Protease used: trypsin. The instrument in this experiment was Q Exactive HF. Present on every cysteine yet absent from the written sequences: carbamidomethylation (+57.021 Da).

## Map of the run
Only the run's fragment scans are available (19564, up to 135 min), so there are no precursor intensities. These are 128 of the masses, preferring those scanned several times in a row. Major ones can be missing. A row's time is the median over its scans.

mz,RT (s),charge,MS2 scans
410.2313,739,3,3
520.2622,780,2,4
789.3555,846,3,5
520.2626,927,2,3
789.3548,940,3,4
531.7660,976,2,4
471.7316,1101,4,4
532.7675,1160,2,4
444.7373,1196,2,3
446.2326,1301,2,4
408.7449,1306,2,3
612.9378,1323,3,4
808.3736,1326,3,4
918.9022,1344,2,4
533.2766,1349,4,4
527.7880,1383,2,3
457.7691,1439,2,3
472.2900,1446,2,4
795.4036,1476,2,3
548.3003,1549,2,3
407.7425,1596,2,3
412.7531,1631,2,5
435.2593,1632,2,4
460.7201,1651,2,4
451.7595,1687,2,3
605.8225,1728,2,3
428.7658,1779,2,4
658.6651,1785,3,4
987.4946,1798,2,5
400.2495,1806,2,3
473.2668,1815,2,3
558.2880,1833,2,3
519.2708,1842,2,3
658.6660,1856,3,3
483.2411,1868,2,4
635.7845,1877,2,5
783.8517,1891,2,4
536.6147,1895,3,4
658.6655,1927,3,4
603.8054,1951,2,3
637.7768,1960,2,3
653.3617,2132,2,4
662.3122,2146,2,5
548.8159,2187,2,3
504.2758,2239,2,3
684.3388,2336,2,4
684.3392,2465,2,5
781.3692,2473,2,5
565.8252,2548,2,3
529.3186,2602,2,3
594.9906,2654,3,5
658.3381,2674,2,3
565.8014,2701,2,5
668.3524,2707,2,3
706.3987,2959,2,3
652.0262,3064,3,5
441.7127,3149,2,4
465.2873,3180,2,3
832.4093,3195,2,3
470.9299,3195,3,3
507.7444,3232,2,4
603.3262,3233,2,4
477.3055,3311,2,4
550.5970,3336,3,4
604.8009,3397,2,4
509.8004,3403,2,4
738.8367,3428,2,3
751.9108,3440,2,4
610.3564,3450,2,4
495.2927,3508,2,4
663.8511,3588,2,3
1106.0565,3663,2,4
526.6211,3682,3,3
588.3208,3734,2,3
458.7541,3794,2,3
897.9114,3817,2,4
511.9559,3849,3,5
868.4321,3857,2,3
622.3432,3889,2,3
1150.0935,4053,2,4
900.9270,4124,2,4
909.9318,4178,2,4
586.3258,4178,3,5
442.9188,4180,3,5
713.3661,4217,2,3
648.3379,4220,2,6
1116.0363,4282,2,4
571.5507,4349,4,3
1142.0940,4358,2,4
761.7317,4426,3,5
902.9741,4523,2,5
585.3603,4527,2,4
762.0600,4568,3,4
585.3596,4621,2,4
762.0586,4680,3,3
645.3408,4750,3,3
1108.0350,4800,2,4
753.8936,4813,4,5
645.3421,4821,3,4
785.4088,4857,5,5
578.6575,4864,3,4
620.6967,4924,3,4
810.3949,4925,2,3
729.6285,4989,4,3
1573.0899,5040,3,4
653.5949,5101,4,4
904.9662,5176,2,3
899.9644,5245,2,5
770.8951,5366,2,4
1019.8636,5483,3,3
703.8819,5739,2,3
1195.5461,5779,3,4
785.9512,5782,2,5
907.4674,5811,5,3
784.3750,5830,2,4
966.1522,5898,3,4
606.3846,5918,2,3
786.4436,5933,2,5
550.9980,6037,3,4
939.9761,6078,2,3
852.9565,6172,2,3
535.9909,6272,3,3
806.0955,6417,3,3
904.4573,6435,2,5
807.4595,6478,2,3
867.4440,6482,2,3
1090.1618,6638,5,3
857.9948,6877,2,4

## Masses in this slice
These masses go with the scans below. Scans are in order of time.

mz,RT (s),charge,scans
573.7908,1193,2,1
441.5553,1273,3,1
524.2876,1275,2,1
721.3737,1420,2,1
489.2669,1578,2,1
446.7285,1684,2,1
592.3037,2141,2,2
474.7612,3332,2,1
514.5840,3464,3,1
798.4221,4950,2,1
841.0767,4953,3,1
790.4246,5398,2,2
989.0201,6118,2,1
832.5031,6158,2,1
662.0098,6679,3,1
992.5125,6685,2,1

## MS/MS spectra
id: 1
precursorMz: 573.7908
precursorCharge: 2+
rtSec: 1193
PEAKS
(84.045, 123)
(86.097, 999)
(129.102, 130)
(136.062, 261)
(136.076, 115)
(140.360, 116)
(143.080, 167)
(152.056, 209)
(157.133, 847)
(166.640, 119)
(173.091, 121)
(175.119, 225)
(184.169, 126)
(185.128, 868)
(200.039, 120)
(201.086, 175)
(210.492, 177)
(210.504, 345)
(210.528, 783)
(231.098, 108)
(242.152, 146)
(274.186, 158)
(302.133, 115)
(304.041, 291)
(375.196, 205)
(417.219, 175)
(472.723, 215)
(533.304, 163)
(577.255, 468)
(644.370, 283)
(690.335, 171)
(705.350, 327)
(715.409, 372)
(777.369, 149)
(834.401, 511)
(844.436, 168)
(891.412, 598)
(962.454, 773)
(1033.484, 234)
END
Peptide candidates:
- LAAGGSLSDAER (0.99)
Labelled peaks: y1+ 175.119 | y3+ 375.196 | y5+ 577.255 | y6+ 690.335 | y7+ 777.369 | y8+ 834.401 | y9+ 891.412 | y10+ 962.454 | y11+ 1033.484 | b2+ 185.128 | y10-H2O++ 472.723 | a2+ 157.133 | internal AA 143.080 | internal AE-CO 173.091 | internal AE 201.086 | imm E-H2O 84.045 | imm L/I 86.097

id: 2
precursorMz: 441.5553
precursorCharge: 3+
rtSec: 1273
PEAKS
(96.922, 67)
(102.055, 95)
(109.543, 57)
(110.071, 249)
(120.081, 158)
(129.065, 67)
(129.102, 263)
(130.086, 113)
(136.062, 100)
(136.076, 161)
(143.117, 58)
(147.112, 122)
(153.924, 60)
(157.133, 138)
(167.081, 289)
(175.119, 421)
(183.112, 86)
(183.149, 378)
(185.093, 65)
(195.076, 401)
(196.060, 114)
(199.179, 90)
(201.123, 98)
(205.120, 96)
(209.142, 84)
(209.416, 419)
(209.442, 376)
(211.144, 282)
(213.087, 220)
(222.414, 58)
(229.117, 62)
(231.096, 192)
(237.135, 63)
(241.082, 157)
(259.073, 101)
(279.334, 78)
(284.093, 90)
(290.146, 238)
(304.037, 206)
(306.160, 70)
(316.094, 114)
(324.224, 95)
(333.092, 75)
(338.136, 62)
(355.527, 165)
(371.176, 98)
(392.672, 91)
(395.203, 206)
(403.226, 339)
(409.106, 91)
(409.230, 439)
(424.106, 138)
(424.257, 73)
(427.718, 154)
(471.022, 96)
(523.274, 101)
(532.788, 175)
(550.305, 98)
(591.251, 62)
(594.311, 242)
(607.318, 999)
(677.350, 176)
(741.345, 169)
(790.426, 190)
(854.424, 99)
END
Peptide candidates:
- EEPLLM(ox)ANPHR (0.99)
Labelled peaks: y1+ 175.119 | y3+ 409.230 | y3++ 205.120 | y4+ 523.274 | y5+ 594.311 | y6+ 741.345 | y6++ 371.176 | y7+ 854.424 | y7++ 427.718 | y9++ 532.788 | y9+++ 355.527 | y6-CH4SO+ 677.350 | y7-CH4SO+ 790.426 | b2-H2O+ 241.082 | b3-H2O+ 338.136 | a1+ 102.055 | a2+ 231.096 | imm H 110.071

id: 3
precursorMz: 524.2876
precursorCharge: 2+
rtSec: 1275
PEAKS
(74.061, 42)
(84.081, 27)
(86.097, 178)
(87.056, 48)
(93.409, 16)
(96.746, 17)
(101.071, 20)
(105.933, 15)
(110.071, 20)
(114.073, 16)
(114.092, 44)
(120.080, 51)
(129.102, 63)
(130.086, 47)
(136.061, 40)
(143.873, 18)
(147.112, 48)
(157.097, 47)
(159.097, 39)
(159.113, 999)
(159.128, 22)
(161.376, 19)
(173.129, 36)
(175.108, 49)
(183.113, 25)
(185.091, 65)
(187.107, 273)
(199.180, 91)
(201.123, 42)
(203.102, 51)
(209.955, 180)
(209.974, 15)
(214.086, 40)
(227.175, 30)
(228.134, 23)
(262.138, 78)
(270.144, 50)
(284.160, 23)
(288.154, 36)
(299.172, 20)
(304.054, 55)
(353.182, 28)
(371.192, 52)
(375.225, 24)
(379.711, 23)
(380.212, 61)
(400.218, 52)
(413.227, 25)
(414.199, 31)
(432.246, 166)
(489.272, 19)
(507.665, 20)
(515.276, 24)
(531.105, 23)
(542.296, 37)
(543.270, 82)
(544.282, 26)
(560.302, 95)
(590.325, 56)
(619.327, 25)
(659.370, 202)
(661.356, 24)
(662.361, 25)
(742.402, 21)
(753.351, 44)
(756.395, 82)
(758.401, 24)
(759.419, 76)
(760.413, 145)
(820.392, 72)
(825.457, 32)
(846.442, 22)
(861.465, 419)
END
Peptide candidates:
- SVTTVQGLDK (0.99)
Labelled peaks: y1+ 147.112 | y2+ 262.138 | y3+ 375.225 | y4+ 432.246 | y5+ 560.302 | y6+ 659.370 | y7+ 760.413 | y8+ 861.465 | b2+ 187.107 | b3+ 288.154 | y1-H2O+ 129.102 | y1-NH3+ 130.086 | y5-H2O+ 542.296 | y5-NH3+ 543.270 | y7-H2O+ 742.402 | b3-H2O+ 270.144 | b4-H2O+ 371.192 | a2+ 159.113 | precursor-H2O++ 515.276 | internal VT-CO 173.129 | internal TT-CO 175.108 | internal VT-H2O 183.113 | internal TT-H2O 185.091 | internal VT 201.123 | internal TT 203.102 | internal VQ 228.134 | internal QGL 299.172 | internal QGLD 414.199 | imm T 74.061 | imm K-NH3 84.081 | imm L/I 86.097 | imm Q 101.071

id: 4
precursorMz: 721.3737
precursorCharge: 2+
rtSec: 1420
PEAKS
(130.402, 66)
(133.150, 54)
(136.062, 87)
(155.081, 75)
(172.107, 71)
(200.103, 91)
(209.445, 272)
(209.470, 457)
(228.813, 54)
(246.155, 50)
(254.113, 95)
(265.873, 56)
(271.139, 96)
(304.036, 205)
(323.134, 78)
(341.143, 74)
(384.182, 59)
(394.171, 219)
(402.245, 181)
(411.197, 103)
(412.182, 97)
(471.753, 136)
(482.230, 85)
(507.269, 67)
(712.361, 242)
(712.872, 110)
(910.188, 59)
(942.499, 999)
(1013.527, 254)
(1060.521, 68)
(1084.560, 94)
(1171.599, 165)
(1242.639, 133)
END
Peptide candidates:
- QAASAAPSQIDGVAR (0.99)
Labelled peaks: y2+ 246.155 | y4+ 402.245 | y9+ 942.499 | y9++ 471.753 | y10+ 1013.527 | y10++ 507.269 | y11+ 1084.560 | y12+ 1171.599 | y13+ 1242.639 | b2+ 200.103 | b3+ 271.139 | b3-NH3+ 254.113 | b4-NH3+ 341.143 | b5-H2O+ 411.197 | b5-NH3+ 412.182 | b6-H2O+ 482.230 | a2+ 172.107 | precursor-H2O++ 712.361

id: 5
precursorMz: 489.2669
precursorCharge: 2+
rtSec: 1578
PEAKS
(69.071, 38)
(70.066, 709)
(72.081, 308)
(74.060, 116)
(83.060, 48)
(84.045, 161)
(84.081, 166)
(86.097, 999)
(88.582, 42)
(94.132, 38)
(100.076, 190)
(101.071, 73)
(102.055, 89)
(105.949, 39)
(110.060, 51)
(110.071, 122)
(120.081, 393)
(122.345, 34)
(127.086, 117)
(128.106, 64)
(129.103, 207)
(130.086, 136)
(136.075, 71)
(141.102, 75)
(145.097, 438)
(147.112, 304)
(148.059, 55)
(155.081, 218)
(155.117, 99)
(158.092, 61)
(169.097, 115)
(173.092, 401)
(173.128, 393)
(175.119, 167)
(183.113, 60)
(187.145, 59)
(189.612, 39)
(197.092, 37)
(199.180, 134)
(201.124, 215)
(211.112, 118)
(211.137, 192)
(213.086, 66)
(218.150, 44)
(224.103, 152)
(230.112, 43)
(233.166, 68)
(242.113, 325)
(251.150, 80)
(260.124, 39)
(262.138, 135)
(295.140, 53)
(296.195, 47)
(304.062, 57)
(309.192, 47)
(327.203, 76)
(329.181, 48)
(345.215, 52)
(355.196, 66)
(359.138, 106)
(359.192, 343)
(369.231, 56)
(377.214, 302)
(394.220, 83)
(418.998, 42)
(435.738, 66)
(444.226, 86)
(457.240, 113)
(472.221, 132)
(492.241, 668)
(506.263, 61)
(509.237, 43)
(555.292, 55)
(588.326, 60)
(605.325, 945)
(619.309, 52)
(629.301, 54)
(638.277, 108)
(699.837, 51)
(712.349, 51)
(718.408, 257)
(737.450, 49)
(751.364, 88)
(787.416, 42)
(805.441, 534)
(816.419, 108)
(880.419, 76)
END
Peptide candidates:
- ATSLLDTTR (0.99)
Labelled peaks: y1+ 175.119 | y3+ 377.214 | y4+ 492.241 | y5+ 605.325 | y6+ 718.408 | y7+ 805.441 | b2+ 173.092 | b3+ 260.124 | y1-NH3+ 158.092 | y7-H2O++ 394.220 | b2-H2O+ 155.081 | b3-H2O+ 242.113 | b4-H2O+ 355.196 | a2+ 145.097 | internal SL-CO 173.128 | internal SL-H2O 183.113 | internal SL 201.124 | imm T 74.060 | imm L/I 86.097

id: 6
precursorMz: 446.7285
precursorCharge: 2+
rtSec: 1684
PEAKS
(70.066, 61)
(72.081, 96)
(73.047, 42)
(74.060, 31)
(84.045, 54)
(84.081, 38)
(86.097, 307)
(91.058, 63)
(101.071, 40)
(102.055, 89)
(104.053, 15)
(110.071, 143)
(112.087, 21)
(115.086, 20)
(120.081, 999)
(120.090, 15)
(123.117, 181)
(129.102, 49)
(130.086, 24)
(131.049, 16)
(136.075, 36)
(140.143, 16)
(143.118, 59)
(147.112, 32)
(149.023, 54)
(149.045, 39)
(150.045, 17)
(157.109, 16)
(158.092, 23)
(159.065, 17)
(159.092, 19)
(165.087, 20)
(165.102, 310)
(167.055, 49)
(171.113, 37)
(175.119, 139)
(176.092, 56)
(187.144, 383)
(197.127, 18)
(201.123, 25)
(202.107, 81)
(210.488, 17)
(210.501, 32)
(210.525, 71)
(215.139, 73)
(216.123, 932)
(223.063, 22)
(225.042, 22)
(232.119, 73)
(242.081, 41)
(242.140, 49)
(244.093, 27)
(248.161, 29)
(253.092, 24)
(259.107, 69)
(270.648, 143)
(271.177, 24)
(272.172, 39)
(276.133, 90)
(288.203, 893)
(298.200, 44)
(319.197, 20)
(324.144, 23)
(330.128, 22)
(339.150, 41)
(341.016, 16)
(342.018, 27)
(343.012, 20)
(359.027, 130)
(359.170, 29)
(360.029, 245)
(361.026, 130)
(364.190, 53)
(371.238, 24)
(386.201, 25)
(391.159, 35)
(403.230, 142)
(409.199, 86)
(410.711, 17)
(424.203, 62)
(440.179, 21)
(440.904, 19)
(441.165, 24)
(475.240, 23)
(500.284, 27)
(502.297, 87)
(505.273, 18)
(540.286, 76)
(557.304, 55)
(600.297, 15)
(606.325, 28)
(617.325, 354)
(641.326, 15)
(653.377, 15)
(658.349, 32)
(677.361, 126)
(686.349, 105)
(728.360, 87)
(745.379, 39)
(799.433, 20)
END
Peptide candidates:
- FQDVDIR (0.99)
Labelled peaks: y1+ 175.119 | y2+ 288.203 | y3+ 403.230 | y4+ 502.297 | y5+ 617.325 | y6+ 745.379 | b2+ 276.133 | b3+ 391.159 | y1-H2O+ 157.109 | y1-NH3+ 158.092 | y2-NH3+ 271.177 | y3-NH3+ 386.201 | y5-NH3+ 600.297 | y6-NH3+ 728.360 | y6-H2O++ 364.190 | b2-NH3+ 259.107 | internal DVD 330.128 | imm V 72.081 | imm Q-NH3 84.045 | imm L/I 86.097 | imm Q 101.071 | imm R-NH3 112.087 | imm F 120.081
Likely co-fragmented peptide: RTLEGELHDLR (3+), giving b3+ 371.238 | b4+ 500.284 | y4+ 540.286 | b5+ 557.304 | b6+ 686.349 | b7+ 799.433

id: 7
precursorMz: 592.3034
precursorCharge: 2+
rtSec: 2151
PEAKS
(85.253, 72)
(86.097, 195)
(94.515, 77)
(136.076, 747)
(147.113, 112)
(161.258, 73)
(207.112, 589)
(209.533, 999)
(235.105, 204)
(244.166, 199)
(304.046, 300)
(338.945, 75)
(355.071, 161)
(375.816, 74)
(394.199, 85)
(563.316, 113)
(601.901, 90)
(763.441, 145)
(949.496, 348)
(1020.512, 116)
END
Peptide candidates:
- YAGETVATFPK (0.99)
Labelled peaks: y1+ 147.113 | y2+ 244.166 | y5+ 563.316 | y7+ 763.441 | y9+ 949.496 | b2+ 235.105 | a2+ 207.112 | imm Y 136.076

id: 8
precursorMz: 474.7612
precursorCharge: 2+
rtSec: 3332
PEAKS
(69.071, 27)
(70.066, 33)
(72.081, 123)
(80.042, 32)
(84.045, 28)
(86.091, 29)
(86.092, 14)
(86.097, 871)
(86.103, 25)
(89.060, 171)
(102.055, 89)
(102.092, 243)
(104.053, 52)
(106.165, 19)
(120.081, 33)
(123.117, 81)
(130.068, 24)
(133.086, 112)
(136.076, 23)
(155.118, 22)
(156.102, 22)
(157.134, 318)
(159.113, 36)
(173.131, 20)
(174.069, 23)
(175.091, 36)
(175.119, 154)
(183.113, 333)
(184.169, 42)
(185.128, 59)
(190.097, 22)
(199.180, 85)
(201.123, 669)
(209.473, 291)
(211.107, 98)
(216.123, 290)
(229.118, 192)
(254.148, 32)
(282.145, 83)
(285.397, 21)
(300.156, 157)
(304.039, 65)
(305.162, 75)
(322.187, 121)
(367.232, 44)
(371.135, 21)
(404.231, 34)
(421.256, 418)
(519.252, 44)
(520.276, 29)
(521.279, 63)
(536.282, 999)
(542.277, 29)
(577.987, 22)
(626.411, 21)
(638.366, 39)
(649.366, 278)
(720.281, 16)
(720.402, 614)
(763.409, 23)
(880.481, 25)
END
Peptide candidates:
- EVAIDVFR (0.99)
Labelled peaks: y1+ 175.119 | y2+ 322.187 | y3+ 421.256 | y4+ 536.282 | y5+ 649.366 | y6+ 720.402 | b2+ 229.118 | b3+ 300.156 | y2-NH3+ 305.162 | y3-NH3+ 404.231 | y4-NH3+ 519.252 | b2-H2O+ 211.107 | b3-H2O+ 282.145 | a1+ 102.055 | a2+ 201.123 | internal AI-CO 157.134 | internal AI 185.128 | imm V 72.081 | imm E-H2O 84.045 | imm L/I 86.097 | imm F 120.081

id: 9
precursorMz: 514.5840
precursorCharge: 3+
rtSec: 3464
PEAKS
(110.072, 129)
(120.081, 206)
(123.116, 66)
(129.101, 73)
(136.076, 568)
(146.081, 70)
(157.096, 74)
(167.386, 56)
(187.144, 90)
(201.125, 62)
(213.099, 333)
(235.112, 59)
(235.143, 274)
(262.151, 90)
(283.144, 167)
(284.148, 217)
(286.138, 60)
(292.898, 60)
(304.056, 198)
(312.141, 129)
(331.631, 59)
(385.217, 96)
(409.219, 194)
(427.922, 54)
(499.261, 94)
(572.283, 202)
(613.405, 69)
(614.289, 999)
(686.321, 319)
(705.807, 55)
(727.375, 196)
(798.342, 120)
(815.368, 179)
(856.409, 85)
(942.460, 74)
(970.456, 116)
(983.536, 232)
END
Peptide candidates:
- RLDNDLENYFSR (0.99)
Labelled peaks: y2+ 262.151 | y3+ 409.219 | y4+ 572.283 | y5+ 686.321 | y6+ 815.368 | b3+ 385.217 | b4+ 499.261 | b5+ 614.289 | b6+ 727.375 | b7+ 856.409 | b8+ 970.456 | y6-NH3+ 798.342 | a8+ 942.460 | imm F 120.081 | imm Y 136.076

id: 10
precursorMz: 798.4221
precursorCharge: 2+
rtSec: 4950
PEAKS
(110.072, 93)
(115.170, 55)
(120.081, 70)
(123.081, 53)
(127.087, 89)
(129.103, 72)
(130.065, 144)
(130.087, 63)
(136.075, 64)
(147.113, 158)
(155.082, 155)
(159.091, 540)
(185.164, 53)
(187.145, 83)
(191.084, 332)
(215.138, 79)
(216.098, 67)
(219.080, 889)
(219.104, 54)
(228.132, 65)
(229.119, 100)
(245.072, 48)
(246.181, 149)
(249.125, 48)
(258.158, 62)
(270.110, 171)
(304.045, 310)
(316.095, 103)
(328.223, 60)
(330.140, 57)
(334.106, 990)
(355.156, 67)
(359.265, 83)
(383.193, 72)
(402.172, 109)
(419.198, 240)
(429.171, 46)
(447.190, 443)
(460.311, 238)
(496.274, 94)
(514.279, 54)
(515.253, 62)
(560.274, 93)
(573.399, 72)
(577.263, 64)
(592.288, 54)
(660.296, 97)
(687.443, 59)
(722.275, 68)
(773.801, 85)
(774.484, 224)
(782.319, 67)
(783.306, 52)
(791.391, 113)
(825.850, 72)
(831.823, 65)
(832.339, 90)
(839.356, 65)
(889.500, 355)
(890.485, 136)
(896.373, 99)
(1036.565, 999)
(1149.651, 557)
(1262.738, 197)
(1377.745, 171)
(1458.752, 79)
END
Peptide candidates:
- M(ox)ADLLFDSNLTLVK (0.99)
Labelled peaks: y1+ 147.113 | y2+ 246.181 | y3+ 359.265 | y4+ 460.311 | y5+ 573.399 | y6+ 687.443 | y8+ 889.500 | y9+ 1036.565 | y10+ 1149.651 | y11+ 1262.738 | b2+ 219.080 | b3+ 334.106 | b4+ 447.190 | b5+ 560.274 | y1-H2O+ 129.103 | y1-NH3+ 130.087 | b2-CH4SO+ 155.082 | b3-CH4SO+ 270.110 | b3-H2O+ 316.095 | b4-CH4SO+ 383.193 | b5-CH4SO+ 496.274 | a2+ 191.084 | a4+ 419.198 | internal LT-CO 187.145 | internal LT 215.138 | internal NL 228.132 | internal DL 229.119 | internal LTL 328.223 | imm F 120.081

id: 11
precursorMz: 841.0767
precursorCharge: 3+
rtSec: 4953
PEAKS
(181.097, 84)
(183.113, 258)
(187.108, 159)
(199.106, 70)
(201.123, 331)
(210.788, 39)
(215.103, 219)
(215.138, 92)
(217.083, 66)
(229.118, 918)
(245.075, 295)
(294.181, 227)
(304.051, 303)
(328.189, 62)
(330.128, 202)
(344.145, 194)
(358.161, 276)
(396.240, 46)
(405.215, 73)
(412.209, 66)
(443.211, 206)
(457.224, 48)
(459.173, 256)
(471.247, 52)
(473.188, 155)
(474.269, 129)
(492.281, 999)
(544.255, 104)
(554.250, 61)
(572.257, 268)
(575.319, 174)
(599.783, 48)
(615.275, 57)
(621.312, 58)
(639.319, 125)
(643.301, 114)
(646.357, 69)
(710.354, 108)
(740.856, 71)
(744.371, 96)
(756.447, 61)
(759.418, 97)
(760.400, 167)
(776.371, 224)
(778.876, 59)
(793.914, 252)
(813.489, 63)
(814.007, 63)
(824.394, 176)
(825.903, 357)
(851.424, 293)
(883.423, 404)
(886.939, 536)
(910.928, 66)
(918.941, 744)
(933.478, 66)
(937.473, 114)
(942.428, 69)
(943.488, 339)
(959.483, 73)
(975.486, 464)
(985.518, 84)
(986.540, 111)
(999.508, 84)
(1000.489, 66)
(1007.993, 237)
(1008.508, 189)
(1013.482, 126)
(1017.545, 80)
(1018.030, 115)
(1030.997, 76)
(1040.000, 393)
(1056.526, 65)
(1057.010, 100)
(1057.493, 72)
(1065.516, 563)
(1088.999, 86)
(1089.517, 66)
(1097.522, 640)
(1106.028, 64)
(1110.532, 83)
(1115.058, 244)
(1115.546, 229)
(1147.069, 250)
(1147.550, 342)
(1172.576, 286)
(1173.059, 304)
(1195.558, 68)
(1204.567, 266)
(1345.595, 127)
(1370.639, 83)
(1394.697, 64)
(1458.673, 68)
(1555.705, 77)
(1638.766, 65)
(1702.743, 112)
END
Peptide candidates:
- IDVDELADVAEREEINAM(ox)PTFK (0.99)
Labelled peaks: y2+ 294.181 | y4+ 492.281 | y5+ 639.319 | y6+ 710.354 | y7+ 824.394 | y8+ 937.473 | y10+ 1195.558 | y12++ 740.856 | y13++ 776.371 | y14++ 825.903 | y15++ 883.423 | y16++ 918.941 | y17++ 975.486 | y18++ 1040.000 | y19++ 1097.522 | y20++ 1147.069 | y21++ 1204.567 | b2+ 229.118 | b3+ 328.189 | b4+ 443.211 | b5+ 572.257 | y4-H2O+ 474.269 | y5-CH4SO+ 575.319 | y5-H2O+ 621.312 | y6-CH4SO+ 646.357 | y7-CH4SO+ 760.400 | y13-CH4SO++ 744.371 | y14-CH4SO++ 793.914 | y15-CH4SO++ 851.424 | y16-CH4SO++ 886.939 | y17-CH4SO++ 943.488 | y18-H2O++ 1030.997 | y19-CH4SO++ 1065.516 | y19-NH3++ 1088.999 | y20-CH4SO++ 1115.058 | b5-H2O+ 554.250 | b20-NH3++ 1106.028 | a2+ 201.123 | internal PT-H2O 181.097 | internal DV-CO 187.108 | internal PT 199.106 | internal DV 215.103 | internal DE-CO 217.083 | internal DE 245.075 | internal DVD 330.128 | internal VDE 344.145 | internal DEL 358.161 | internal DVDE 459.173

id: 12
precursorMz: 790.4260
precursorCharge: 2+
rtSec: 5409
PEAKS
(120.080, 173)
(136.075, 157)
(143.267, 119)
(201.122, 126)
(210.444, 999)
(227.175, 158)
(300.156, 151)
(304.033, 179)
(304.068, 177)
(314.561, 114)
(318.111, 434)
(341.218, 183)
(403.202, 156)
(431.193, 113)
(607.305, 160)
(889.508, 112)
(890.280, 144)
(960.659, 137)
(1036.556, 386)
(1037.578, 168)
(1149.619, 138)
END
Relative to scan 10, this peptide measures about 15.99 Da lighter. The peaks in common include that scan's y8+ and y9+. Shifted by that mass: that scan's b3+ to 318.111, b4+ to 431.193.
Peptide candidates:
- MADLLFDSNLTLVK (0.90)
Labelled peaks: y8+ 889.508 | y9+ 1036.556 | b3+ 318.111 | b4+ 431.193 | a4+ 403.202 | internal ADL 300.156 | imm F 120.080

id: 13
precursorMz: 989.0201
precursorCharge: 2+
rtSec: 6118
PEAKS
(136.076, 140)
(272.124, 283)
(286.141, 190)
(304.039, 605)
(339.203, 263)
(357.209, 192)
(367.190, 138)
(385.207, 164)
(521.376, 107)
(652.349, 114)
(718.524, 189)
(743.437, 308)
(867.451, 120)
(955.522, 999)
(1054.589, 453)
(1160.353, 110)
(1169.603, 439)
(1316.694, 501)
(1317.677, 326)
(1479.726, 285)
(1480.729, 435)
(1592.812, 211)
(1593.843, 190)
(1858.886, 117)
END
Peptide candidates:
- LDGVLYFDVPDNILVER (0.99)
Labelled peaks: y6+ 743.437 | y8+ 955.522 | y9+ 1054.589 | y10+ 1169.603 | y11+ 1316.694 | y12+ 1479.726 | y13+ 1592.812 | b3+ 286.141 | b4+ 385.207 | internal DGV 272.124 | imm Y 136.076 | y12+ isotope 1480.729

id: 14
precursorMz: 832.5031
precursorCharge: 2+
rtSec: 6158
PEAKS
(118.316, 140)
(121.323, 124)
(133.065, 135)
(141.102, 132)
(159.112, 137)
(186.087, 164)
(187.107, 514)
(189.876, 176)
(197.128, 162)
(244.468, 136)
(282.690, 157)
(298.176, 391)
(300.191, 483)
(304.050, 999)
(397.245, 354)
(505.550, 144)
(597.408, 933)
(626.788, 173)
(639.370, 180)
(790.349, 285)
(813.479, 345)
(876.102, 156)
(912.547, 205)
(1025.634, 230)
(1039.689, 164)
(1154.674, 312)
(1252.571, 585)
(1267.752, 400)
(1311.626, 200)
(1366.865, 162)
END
Peptide candidates:
- TPVVLELVTDPVILR (0.99)
Labelled peaks: y5+ 597.408 | y7+ 813.479 | y8+ 912.547 | y9+ 1025.634 | y10+ 1154.674 | y11+ 1267.752 | b3+ 298.176 | b4+ 397.245 | b6+ 639.370

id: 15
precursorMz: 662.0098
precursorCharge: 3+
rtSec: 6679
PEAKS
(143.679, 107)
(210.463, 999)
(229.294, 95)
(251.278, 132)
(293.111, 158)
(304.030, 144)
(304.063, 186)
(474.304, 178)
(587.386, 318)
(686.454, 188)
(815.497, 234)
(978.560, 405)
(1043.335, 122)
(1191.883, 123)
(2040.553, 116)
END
Peptide candidates:
- FQLTDCQIYEVLSVIR (0.90)
Labelled peaks: y4+ 474.304 | y5+ 587.386 | y6+ 686.454 | y7+ 815.497 | y8+ 978.560

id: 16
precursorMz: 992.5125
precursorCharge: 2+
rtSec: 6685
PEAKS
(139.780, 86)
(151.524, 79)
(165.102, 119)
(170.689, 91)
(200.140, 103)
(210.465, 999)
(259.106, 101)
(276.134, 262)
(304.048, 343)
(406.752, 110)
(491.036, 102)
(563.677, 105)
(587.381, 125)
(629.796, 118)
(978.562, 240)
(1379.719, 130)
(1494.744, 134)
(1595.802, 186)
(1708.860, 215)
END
Peptide candidates:
- FQLTDCQIYEVLSVIR (0.90)
Labelled peaks: y5+ 587.381 | y8+ 978.562 | y11+ 1379.719 | y12+ 1494.744 | y13+ 1595.802 | y14+ 1708.860 | b2+ 276.134 | b2-NH3+ 259.106

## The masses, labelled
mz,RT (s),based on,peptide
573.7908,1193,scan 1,LAAGGSLSDAER
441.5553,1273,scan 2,EEPLLM(ox)ANPHR
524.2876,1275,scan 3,SVTTVQGLDK
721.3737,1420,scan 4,QAASAAPSQIDGVAR
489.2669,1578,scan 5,ATSLLDTTR
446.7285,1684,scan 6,FQDVDIR
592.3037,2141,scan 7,YAGETVATFPK
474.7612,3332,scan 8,EVAIDVFR
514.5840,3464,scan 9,RLDNDLENYFSR
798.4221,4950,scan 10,M(ox)ADLLFDSNLTLVK
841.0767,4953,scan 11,IDVDELADVAEREEINAM(ox)PTFK
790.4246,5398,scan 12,MADLLFDSNLTLVK
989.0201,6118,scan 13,LDGVLYFDVPDNILVER
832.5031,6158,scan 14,TPVVLELVTDPVILR
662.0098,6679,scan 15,FQLTDCQIYEVLSVIR
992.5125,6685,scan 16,FQLTDCQIYEVLSVIR